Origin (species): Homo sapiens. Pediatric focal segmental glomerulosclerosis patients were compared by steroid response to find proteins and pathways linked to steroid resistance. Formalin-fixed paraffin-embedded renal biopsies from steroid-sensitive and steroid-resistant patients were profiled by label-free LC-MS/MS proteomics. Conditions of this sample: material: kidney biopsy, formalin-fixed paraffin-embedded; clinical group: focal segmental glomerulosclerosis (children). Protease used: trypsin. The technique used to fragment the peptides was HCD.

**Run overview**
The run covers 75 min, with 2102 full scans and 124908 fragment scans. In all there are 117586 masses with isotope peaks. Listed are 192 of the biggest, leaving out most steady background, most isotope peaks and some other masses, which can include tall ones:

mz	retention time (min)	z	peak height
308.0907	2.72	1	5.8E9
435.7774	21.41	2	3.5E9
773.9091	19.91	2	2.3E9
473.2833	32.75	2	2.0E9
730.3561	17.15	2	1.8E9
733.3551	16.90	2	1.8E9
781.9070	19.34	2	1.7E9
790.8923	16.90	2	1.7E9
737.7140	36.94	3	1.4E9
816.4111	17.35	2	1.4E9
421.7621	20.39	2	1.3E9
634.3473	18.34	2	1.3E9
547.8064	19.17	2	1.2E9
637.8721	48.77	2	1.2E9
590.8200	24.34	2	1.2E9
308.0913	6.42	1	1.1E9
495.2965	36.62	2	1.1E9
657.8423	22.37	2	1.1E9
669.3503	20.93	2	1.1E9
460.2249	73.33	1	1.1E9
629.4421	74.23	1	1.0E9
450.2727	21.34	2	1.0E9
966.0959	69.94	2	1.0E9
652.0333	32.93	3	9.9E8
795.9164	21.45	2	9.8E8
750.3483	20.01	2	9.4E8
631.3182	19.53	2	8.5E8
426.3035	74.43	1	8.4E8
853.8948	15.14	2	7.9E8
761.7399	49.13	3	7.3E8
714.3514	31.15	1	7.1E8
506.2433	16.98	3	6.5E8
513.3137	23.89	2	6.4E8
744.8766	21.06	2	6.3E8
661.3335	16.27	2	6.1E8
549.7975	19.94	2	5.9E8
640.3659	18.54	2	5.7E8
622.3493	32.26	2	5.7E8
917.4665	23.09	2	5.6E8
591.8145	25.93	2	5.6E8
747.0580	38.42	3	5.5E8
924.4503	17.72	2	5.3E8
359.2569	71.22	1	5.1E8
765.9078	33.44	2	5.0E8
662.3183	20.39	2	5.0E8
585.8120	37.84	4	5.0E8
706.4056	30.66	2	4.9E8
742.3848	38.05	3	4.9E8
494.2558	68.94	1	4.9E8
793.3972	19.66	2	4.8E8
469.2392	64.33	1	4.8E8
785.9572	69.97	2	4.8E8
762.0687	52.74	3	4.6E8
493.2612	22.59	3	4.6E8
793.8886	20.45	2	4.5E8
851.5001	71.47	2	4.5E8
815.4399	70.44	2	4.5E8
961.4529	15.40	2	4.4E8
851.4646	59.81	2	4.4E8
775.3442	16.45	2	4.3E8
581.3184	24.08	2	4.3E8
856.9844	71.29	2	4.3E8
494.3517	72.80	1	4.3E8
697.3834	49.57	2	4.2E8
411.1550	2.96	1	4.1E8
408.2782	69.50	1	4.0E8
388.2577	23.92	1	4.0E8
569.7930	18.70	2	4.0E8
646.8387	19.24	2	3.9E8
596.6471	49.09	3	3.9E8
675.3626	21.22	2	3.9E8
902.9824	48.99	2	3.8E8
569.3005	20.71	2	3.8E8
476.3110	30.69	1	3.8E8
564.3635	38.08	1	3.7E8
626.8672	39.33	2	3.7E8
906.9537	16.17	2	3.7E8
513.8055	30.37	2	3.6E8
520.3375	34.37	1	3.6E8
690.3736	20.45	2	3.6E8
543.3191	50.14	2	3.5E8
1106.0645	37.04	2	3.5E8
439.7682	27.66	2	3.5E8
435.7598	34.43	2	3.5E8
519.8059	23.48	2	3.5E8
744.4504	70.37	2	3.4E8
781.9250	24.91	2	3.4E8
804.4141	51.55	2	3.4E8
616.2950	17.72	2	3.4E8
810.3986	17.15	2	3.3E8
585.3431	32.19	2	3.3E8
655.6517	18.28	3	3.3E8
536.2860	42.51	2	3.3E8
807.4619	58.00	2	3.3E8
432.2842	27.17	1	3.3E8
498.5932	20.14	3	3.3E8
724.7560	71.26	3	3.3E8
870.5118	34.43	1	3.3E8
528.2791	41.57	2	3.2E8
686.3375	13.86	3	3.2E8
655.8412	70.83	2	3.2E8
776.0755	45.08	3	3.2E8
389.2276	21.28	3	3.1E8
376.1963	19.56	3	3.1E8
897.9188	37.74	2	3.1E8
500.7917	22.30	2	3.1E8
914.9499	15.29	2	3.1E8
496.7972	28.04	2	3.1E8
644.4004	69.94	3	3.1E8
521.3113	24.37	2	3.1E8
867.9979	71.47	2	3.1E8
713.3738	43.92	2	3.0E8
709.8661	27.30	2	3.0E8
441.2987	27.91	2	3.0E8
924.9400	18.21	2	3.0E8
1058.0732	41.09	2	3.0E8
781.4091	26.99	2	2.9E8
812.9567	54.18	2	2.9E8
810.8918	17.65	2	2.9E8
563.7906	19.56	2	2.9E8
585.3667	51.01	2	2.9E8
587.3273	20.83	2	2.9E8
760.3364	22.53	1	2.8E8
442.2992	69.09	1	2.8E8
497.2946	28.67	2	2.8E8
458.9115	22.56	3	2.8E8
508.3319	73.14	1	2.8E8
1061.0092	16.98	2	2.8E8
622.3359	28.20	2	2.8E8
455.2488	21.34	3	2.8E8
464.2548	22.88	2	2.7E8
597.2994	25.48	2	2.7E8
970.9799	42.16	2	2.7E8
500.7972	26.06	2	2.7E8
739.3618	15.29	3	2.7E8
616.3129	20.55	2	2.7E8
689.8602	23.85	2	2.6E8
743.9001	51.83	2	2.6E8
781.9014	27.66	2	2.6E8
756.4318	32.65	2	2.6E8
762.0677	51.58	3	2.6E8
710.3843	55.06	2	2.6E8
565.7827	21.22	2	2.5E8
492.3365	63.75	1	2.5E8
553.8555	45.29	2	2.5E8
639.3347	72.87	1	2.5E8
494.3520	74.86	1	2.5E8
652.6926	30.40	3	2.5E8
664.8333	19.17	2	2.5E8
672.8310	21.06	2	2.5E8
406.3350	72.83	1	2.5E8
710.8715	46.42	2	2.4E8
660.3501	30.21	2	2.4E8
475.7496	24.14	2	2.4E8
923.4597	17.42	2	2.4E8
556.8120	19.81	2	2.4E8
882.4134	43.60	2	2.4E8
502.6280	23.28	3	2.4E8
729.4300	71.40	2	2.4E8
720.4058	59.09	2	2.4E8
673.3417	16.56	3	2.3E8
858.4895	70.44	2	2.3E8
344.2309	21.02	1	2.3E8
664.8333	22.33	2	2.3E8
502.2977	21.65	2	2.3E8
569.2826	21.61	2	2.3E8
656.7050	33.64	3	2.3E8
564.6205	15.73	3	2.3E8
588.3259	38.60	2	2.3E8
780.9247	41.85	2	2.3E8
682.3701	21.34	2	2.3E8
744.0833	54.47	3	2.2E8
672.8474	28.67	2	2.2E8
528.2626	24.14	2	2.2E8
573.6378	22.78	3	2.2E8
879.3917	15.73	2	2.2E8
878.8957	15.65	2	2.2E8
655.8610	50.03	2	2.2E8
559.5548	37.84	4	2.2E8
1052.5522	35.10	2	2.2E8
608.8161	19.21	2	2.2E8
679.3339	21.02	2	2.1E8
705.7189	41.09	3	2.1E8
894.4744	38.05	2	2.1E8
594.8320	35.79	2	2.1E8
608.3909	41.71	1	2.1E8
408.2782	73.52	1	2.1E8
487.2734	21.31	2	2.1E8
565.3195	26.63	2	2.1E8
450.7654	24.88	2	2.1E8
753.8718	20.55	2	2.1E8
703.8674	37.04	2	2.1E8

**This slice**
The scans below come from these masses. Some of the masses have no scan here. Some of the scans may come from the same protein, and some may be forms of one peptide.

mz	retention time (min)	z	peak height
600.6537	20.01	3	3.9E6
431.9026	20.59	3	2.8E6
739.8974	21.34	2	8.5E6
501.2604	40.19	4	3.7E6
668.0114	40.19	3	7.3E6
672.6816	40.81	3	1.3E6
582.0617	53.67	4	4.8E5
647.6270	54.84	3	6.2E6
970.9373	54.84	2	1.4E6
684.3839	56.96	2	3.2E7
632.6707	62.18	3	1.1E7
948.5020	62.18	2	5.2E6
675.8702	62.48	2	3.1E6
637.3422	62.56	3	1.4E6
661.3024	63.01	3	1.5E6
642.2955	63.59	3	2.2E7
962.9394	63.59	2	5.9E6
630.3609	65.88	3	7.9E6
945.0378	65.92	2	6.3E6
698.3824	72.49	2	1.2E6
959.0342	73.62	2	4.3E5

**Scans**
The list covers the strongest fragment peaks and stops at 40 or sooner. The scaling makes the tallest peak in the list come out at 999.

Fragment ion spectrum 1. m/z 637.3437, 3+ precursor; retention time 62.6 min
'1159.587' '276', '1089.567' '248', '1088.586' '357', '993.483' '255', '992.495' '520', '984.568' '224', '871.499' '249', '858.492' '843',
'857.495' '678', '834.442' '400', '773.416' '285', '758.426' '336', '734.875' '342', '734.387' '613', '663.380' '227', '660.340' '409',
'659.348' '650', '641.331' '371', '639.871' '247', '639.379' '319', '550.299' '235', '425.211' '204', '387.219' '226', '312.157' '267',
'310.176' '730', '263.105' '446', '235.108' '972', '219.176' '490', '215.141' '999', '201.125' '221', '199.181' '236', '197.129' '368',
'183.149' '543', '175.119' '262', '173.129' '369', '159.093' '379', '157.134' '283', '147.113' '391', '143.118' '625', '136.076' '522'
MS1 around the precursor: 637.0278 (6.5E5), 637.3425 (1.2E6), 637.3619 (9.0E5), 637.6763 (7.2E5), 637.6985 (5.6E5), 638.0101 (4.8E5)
Interpretation: EISLWFK[+14.0157]PEELVDYK (prob. 85%)
Fragment assignments: y1 = 147.113 | y2 = 310.176 | y3 = 425.211 | y8 = 992.495 | y10^2 = 641.331 | y11^2 = 734.387 | y13^2 = 834.442 | b3-18 = 312.157 | a2 = 215.141 | Y immonium = 136.076 | W immonium = 159.093

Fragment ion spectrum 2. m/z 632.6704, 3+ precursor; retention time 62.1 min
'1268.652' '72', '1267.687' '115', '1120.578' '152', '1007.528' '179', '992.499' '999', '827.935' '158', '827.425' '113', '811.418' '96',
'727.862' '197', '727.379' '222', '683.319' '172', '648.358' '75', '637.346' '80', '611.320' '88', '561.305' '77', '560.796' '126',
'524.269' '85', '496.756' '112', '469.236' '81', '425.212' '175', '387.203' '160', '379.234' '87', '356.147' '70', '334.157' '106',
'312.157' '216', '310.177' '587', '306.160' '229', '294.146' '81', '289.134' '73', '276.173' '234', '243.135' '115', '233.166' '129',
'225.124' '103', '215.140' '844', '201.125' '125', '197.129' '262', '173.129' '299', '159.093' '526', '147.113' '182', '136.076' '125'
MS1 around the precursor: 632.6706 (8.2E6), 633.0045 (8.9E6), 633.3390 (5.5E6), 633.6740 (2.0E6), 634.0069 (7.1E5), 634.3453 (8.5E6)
Against scan 1, the neutral mass is about 14.02 Da lighter. The peaks in common include that scan's y1, y2, y3 and y8. Shifted by that mass, divided by the ion's charge: scan 1's y11^2 to 727.379, y13^2 to 827.425.
Interpretation: EISLWFKPEELVDYK (prob. 99%)
Fragment assignments: y1 = 147.113 | y2 = 310.177 | y3 = 425.212 | y4 = 524.269 | y5 = 637.346 | y8 = 992.499 | y8^2 = 496.756 | y9 = 1120.578 | y9^2 = 560.796 | y11^2 = 727.379 | y13^2 = 827.425 | b2 = 243.135 | b2-18 = 225.124 | b3-18 = 312.157 | b5-18 = 611.320 | a2 = 215.140 | internal-IS-28 = 173.129 | internal-IS = 201.125 | internal-FK = 276.173 | internal-WF-28 = 306.160 | internal-WF = 334.157 | internal-PEE = 356.147 | internal-SLW = 387.203 | Y immonium = 136.076 | W immonium = 159.093

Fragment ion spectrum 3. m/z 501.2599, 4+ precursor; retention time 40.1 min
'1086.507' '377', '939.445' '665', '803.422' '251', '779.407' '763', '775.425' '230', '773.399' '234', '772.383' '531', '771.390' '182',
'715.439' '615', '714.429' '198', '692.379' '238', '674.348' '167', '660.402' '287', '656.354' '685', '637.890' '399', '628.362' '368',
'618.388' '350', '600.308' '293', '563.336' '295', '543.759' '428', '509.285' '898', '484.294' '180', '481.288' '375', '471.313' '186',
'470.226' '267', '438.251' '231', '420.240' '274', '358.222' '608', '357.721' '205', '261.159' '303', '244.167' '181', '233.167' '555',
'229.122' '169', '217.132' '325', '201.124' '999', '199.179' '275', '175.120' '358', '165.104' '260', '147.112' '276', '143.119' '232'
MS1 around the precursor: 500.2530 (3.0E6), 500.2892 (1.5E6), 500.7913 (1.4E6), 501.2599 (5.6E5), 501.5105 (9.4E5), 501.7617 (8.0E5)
Interpretation: RPPSAFFLFC[+57.0215]SEYRPK (prob. 99%)
Fragment assignments: y1 = 147.112 | y2 = 244.167 | y4 = 563.336 | y5 = 692.379 | y6 = 779.407 | y7 = 939.445 | y7^2 = 470.226 | y8 = 1086.507 | y8^2 = 543.759 | y9^2 = 600.308 | b4 = 438.251 | b5 = 509.285 | b6 = 656.354 | b7 = 803.422 | b4-18 = 420.240 | a5 = 481.288 | a6 = 628.362 | a7 = 775.425 | internal-FL-28 = 233.167 | internal-FL = 261.159

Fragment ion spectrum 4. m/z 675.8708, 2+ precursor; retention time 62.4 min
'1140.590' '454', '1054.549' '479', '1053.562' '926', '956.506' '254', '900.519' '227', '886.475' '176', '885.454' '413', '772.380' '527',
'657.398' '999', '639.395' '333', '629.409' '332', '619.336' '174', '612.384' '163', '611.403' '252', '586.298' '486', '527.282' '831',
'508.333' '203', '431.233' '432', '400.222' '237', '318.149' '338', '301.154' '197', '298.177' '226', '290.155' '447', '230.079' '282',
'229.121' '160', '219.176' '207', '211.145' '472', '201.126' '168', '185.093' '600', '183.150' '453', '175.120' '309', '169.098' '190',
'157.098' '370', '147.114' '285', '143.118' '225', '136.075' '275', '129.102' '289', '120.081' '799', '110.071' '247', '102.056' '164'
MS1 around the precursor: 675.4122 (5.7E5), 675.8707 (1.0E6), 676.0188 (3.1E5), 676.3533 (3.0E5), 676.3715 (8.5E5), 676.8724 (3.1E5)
Interpretation: LPSPALWWVN[-17.0265]GK (prob. 70%)
Fragment assignments: y1 = 147.114 | y3 = 301.154 | y4 = 400.222 | y5 = 586.298 | y6 = 772.380 | y7 = 885.454 | y8 = 956.506 | y9 = 1053.562 | y9^2 = 527.282 | y10 = 1140.590 | b2 = 211.145 | b3 = 298.177 | y1-18 = 129.102 | a2 = 183.150

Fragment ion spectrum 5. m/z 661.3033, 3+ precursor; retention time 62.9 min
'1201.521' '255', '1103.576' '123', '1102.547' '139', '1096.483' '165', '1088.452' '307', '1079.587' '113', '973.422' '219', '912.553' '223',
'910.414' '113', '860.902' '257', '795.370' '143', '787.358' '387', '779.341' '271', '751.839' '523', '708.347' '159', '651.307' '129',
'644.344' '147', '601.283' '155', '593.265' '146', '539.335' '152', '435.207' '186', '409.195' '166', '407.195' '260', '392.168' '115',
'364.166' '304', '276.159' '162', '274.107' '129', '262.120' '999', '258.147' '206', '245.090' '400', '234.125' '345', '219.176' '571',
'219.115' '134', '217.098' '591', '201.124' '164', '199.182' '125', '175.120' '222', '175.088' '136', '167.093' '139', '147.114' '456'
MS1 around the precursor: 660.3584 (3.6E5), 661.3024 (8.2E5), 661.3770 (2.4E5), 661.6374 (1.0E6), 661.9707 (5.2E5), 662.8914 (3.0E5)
Interpretation: FNFASDVLDH[+57.0215]WADMEK (prob. 75%)
Fragment assignments: y1 = 147.114 | y2 = 276.159 | y3 = 407.195 | y5 = 593.265 | y6 = 779.341 | y7 = 973.422 | y8 = 1088.452 | y9 = 1201.521 | y9^2 = 601.283 | y12^2 = 751.839 | y13^2 = 787.358 | y14^2 = 860.902 | b2 = 262.120 | b3 = 409.195 | y2-18 = 258.147 | b2-17 = 245.090 | b3-17 = 392.168 | a2 = 234.125 | internal-FA = 219.115 | internal-ASD = 274.107

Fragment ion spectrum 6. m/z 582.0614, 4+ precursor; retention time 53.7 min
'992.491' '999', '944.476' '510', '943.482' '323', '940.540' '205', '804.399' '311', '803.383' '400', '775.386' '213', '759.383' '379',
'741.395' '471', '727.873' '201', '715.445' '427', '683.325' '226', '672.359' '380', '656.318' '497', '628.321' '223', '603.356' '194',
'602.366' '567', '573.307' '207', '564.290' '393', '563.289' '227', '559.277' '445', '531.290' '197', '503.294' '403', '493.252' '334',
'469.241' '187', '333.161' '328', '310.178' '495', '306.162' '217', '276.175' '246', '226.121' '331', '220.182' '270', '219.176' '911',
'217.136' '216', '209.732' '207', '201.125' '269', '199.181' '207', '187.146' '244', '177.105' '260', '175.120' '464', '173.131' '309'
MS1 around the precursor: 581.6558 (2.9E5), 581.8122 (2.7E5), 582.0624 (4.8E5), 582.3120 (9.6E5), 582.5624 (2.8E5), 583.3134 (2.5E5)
Interpretation: SAEK[+14.0157]EISLWFKPEELVDYK (prob. 25%) / SAE[+14.0157]KEISLWFKPEELVDYK (prob. 10%) / SAEKE[+14.0157]ISLWFKPEELVDYK (prob. 10%)
The fragments leave the site open.
Fragment assignments (best match): y2 = 310.178 | y8 = 992.491 | b5 = 559.277 | b6 = 672.359 | b7 = 759.383 | y12-17^2 = 775.386 | internal-PEELVD = 683.325

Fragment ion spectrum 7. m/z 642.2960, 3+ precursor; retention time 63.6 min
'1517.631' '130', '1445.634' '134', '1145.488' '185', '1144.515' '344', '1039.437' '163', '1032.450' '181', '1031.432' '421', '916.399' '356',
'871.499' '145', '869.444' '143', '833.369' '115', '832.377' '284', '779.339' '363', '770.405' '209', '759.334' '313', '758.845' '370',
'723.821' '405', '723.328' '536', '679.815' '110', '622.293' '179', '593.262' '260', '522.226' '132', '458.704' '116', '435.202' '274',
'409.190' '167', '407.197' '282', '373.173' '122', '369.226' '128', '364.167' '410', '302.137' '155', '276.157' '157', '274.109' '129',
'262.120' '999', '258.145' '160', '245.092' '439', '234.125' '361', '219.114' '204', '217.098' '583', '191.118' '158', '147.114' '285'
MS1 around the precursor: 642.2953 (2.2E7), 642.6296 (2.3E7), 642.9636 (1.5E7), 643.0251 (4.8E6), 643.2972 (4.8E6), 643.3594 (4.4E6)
Interpretation: FNFASDVLDHWADMEK (prob. 99%)
Fragment assignments: y1 = 147.114 | y2 = 276.157 | y3 = 407.197 | y4 = 522.226 | y5 = 593.262 | y6 = 779.339 | y7 = 916.399 | y7^2 = 458.704 | y8 = 1031.432 | y9 = 1144.515 | y10^2 = 622.293 | y11^2 = 679.815 | y12 = 1445.634 | y12^2 = 723.328 | y13^2 = 758.845 | y14^2 = 832.377 | b2 = 262.120 | b3 = 409.190 | y2-18 = 258.145 | b2-17 = 245.092 | a2 = 234.125 | internal-FA-28 = 191.118 | internal-FA = 219.114 | internal-SDV = 302.137 | internal-ASDV = 373.173

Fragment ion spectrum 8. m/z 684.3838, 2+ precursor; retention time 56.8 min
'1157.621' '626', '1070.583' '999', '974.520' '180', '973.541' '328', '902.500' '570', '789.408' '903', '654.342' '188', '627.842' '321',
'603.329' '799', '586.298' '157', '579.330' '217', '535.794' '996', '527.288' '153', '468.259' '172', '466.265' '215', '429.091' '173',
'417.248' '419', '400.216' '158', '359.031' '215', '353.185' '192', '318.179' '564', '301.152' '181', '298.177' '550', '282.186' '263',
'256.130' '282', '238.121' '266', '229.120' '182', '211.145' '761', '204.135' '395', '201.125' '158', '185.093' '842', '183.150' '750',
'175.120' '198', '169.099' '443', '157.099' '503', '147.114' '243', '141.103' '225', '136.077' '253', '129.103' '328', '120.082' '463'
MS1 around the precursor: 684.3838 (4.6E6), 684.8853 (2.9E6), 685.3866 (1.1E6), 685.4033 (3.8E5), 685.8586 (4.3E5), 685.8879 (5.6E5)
Interpretation: LPSPALWWVNGK (prob. 99%)
Fragment assignments: y1 = 147.114 | y2 = 204.135 | y3 = 318.179 | y4 = 417.248 | y5 = 603.329 | y6 = 789.408 | y7 = 902.500 | y9 = 1070.583 | y9^2 = 535.794 | y10 = 1157.621 | y11^2 = 627.842 | b2 = 211.145 | b3 = 298.177 | b5 = 466.265 | y1-18 = 129.103 | y3-17 = 301.152 | y5-17 = 586.298 | y9-17^2 = 527.288 | a2 = 183.150 | internal-PA-28 = 141.103 | internal-PS-28 = 157.099 | internal-PA = 169.099 | internal-PS = 185.093 | internal-SPA-18 = 238.121 | internal-SPA = 256.130 | internal-PSPA = 353.185 | internal-PALWW = 654.342

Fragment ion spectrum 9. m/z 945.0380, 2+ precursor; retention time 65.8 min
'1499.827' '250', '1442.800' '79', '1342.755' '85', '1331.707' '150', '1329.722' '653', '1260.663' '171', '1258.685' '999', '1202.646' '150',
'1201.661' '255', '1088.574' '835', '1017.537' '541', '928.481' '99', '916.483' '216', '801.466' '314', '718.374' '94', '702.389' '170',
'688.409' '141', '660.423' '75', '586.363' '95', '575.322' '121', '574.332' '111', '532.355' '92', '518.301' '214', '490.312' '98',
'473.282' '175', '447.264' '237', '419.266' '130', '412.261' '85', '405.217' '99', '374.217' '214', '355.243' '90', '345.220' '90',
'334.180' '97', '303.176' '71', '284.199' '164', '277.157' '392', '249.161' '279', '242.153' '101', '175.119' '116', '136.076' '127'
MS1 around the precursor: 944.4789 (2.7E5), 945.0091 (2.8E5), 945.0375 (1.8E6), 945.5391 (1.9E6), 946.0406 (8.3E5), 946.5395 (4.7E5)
Interpretation: LYIGLAGLATDVQTVAQR (prob. 99%)
Fragment assignments: y1 = 175.119 | y2 = 303.176 | y3 = 374.217 | y4 = 473.282 | y5 = 574.332 | y6 = 702.389 | y7 = 801.466 | y8 = 916.483 | y9 = 1017.537 | y10 = 1088.574 | y11 = 1201.661 | y12 = 1258.685 | y13 = 1329.722 | y14 = 1442.800 | y15 = 1499.827 | b2 = 277.157 | b4 = 447.264 | b7 = 688.409 | a2 = 249.161 | a4 = 419.266 | internal-GLA = 242.153 | internal-IGL = 284.199 | internal-YIG = 334.180 | Y immonium = 136.076

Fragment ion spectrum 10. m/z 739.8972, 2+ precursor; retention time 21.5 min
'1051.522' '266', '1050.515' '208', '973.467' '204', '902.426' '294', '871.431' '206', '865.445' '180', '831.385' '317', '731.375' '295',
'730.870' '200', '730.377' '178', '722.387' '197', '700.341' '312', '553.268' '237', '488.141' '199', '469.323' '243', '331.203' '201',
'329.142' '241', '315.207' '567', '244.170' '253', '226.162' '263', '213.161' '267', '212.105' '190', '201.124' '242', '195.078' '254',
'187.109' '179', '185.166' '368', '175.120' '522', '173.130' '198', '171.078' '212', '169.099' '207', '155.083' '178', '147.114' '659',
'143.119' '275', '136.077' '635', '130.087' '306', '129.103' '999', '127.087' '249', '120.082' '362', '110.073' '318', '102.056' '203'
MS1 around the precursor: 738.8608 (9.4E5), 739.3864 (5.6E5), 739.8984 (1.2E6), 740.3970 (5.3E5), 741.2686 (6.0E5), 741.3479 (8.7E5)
Interpretation: VSLQWGHQEVPAK (prob. 75%)
Fragment assignments: y1 = 147.114 | y3 = 315.207 | y8 = 865.445 | y9 = 1051.522 | b2 = 187.109 | y1-18 = 129.103 | y1-17 = 130.087 | y2-17 = 201.124 | b2-18 = 169.099 | precursor-17^2 = 731.375 | E immonium = 102.056 | H immonium = 110.073

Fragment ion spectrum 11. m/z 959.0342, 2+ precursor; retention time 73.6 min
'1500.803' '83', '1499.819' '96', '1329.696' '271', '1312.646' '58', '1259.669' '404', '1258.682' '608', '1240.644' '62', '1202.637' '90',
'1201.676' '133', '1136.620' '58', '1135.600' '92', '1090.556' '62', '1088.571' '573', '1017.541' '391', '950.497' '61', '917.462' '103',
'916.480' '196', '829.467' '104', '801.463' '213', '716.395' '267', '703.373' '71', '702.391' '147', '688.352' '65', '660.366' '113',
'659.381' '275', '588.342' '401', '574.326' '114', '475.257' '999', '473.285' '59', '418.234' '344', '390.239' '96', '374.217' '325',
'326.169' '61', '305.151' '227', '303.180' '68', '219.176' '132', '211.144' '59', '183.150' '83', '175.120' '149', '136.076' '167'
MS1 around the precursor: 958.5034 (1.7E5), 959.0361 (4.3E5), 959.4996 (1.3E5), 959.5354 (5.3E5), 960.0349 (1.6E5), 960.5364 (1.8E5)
Compared with scan 9, this peptide measures about 27.99 Da heavier. Recurring here: scan 9's y7, y8, y9, y10, y11, y12, y13 and y15. Moved by the same mass: that scan's b2 to 305.151, b4 to 475.257, b7 to 716.395.
Interpretation: [+27.9949]-LYIGLAGLATDVQTVAQR (prob. 90%)
Fragment assignments: y1 = 175.120 | y2 = 303.180 | y3 = 374.217 | y4 = 473.285 | y5 = 574.326 | y6 = 702.391 | y7 = 801.463 | y8 = 916.480 | y9 = 1017.541 | y10 = 1088.571 | y11 = 1201.676 | y12 = 1258.682 | y13 = 1329.696 | y15 = 1499.819 | b2 = 305.151 | b3 = 418.234 | b4 = 475.257 | b5 = 588.342 | b6 = 659.381 | b7 = 716.395 | y12-18 = 1240.644 | a3 = 390.239 | precursor-17^2 = 950.497 | Y immonium = 136.076

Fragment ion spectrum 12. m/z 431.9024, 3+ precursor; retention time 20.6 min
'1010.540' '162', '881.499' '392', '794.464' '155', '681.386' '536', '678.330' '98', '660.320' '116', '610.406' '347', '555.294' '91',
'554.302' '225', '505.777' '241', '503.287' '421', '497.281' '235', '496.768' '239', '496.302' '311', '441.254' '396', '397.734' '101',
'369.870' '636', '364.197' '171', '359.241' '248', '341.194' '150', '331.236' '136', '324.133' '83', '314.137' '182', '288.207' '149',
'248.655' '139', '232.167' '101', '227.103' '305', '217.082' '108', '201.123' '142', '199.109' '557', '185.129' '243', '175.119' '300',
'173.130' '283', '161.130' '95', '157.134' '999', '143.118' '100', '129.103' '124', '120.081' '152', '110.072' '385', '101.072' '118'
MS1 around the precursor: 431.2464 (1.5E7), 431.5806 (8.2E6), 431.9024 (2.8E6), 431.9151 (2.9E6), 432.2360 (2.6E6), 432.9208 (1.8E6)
Interpretation: no reliable match

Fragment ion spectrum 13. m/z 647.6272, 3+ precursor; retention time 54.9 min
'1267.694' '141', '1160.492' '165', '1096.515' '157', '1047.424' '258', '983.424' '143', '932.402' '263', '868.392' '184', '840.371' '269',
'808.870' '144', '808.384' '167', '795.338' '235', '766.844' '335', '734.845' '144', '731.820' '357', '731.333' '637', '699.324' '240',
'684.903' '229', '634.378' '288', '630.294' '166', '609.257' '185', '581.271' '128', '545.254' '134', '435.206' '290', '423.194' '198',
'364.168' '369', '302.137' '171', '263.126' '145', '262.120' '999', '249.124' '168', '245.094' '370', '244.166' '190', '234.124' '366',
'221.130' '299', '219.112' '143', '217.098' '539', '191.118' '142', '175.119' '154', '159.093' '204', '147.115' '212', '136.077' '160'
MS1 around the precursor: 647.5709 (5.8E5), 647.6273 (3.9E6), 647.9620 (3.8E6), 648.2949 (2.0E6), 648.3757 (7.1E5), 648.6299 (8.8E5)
Against scan 7, this peptide measures about 15.99 Da heavier. Recurring here: scan 7's b2 and y1. Shifted by that mass: scan 7's y3 to 423.194, y5 to 609.257, y6 to 795.338, y7 to 932.402, y8 to 1047.424.
Interpretation: FNFASDVLDHWADM[+15.9949]EK (prob. 99%)
Fragment assignments: y1 = 147.115 | y3 = 423.194 | y5 = 609.257 | y6 = 795.338 | y7 = 932.402 | y8 = 1047.424 | y9 = 1160.492 | y10^2 = 630.294 | y12^2 = 731.333 | y13^2 = 766.844 | y14^2 = 840.371 | b2 = 262.120 | y8-64 = 983.424 | y9-64 = 1096.515 | y12-64^2 = 699.324 | y13-64^2 = 734.845 | b2-17 = 245.094 | a2 = 234.124 | internal-FA-28 = 191.118 | internal-FA = 219.112 | internal-SDV = 302.137 | W immonium = 159.093

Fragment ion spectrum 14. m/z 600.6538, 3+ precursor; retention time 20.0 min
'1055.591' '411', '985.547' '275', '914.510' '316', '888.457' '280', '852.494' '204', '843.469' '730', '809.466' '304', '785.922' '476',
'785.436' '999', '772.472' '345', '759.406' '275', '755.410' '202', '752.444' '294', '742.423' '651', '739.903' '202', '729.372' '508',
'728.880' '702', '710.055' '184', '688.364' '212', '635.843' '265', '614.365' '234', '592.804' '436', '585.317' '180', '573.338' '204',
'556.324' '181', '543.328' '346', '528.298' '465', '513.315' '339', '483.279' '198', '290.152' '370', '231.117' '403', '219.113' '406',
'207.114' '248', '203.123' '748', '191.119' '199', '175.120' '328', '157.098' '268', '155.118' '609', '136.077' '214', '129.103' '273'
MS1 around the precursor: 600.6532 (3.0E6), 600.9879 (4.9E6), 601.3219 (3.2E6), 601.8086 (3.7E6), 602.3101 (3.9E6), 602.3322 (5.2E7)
Interpretation: VMLGETNPADSK[+14.0157]PGTIR (prob. 85%)
Fragment assignments: y1 = 175.120 | y5 = 543.328 | y7 = 772.472 | y10 = 1055.591 | y10^2 = 528.298 | y11^2 = 585.317 | y12^2 = 635.843 | y14^2 = 728.880 | b2 = 231.117 | a2 = 203.123

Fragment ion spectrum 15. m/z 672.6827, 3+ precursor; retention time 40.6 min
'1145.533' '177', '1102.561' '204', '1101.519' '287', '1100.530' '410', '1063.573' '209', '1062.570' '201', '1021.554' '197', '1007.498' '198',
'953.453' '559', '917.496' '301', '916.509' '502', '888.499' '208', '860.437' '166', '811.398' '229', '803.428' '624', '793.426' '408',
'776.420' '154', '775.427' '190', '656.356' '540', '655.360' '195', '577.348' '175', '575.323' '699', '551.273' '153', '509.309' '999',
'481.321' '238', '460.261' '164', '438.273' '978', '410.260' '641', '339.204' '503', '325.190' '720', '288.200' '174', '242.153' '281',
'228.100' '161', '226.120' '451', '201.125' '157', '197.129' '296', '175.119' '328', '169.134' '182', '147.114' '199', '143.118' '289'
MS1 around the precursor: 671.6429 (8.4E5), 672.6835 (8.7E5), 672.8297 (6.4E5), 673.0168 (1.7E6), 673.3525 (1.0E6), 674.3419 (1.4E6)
Interpretation: RPPSAFFLFC[+57.0215]SEYRPK[+14.0157] (prob. 20%) / RPPSAFFLFC[+57.0215]SEYR[+14.0157]PK (prob. 15%)
The fragments leave the site open.
Fragment assignments (best match): y4 = 577.348 | y6 = 793.426 | y7 = 953.453 | y8 = 1100.530 | b6 = 656.356 | b7 = 803.428 | b8 = 916.509 | b9 = 1063.573 | y1-18 = 143.118 | y6-18 = 775.427

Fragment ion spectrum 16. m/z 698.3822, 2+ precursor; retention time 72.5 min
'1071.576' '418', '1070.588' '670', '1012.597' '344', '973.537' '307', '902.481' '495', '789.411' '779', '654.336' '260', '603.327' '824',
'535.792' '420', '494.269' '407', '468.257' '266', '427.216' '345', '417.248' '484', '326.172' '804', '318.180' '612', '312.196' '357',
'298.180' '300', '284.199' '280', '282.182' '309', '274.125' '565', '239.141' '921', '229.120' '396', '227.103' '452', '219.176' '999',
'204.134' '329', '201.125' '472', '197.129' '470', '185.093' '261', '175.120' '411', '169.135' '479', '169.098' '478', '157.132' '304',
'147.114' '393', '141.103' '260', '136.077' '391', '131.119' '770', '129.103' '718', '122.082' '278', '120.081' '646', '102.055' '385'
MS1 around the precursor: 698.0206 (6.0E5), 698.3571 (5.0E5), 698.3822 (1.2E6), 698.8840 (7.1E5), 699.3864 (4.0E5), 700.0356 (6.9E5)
Compared with scan 8, this peptide measures about 28.00 Da heavier. Shared peaks include scan 8's y2, y3, y4, y5, y6, y7, y9 and y9^2. Shifted by that mass: scan 8's b2 to 239.141, b3 to 326.172, b5 to 494.269.
Interpretation: [+27.9949]-LPSPALWWVNGK (prob. 90%)
Fragment assignments: y1 = 147.114 | y2 = 204.134 | y3 = 318.180 | y4 = 417.248 | y5 = 603.327 | y6 = 789.411 | y7 = 902.481 | y8 = 973.537 | y9 = 1070.588 | y9^2 = 535.792 | b2 = 239.141 | b3 = 326.172 | b5 = 494.269 | y1-18 = 129.103 | a3 = 298.180 | internal-PA-28 = 141.103 | internal-PA = 169.098 | internal-PS = 185.093 | internal-PAL = 282.182

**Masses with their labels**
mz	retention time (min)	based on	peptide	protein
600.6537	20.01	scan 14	VMLGETNPADSK[+14.0157]PGTIR	NME2 (or a close relative)
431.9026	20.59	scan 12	unknown	-
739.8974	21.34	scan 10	VSLQWGHQEVPAK (uncertain)	ACSM2B (or a close relative), if the peptide is right
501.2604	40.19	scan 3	RPPSAFFLFC[+57.0215]SEYRPK	HMGB1
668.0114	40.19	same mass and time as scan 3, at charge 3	RPPSAFFLFC[+57.0215]SEYRPK	HMGB1
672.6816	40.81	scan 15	RPPSAFFLFC[+57.0215]SEYRPK[+14.0157] (only a guess)	HMGB1, if the peptide is right
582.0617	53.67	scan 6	SAEK[+14.0157]EISLWFKPEELVDYK (only a guess)	NME2, if the peptide is right
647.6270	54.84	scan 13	FNFASDVLDHWADM[+15.9949]EK	ACSM2B (or a close relative)
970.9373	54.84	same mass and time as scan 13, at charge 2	FNFASDVLDHWADM[+15.9949]EK	ACSM2B (or a close relative)
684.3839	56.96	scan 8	LPSPALWWVNGK	ACSM2B (or a close relative)
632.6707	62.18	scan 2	EISLWFKPEELVDYK	NME2
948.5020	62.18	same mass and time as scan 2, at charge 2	EISLWFKPEELVDYK	NME2
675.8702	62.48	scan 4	LPSPALWWVN[-17.0265]GK (uncertain)	ACSM2B (or a close relative), if the peptide is right
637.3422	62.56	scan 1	EISLWFK[+14.0157]PEELVDYK	NME2
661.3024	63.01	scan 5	FNFASDVLDH[+57.0215]WADMEK (uncertain)	ACSM2B (or a close relative), if the peptide is right
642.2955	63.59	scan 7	FNFASDVLDHWADMEK	ACSM2B (or a close relative)
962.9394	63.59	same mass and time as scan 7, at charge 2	FNFASDVLDHWADMEK	ACSM2B (or a close relative)
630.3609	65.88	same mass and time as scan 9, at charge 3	LYIGLAGLATDVQTVAQR	PSMB3
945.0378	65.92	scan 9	LYIGLAGLATDVQTVAQR	PSMB3
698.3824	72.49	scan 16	[+27.9949]-LPSPALWWVNGK	ACSM2B (or a close relative)
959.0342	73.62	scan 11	[+27.9949]-LYIGLAGLATDVQTVAQR	PSMB3

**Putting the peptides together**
- Scans 1, 2 and 14: 2 peptides of Nucleoside diphosphate kinase B (NME2, P22392). These scans cover residues 89-105 and 129-143 of its 152 residues. 1 of the peptides could also come from a close relative. Scan 6 may belong here too.
- Scans 7, 8, 13 and 16: 2 peptides of Acyl-coenzyme A synthetase ACSM2B, mitochondrial (ACSM2B, Q68CK6). These scans cover residues 44-59 and 64-75 of its 577 residues. Each could also come from a close relative. Scans 4, 5 and 10 may belong here too.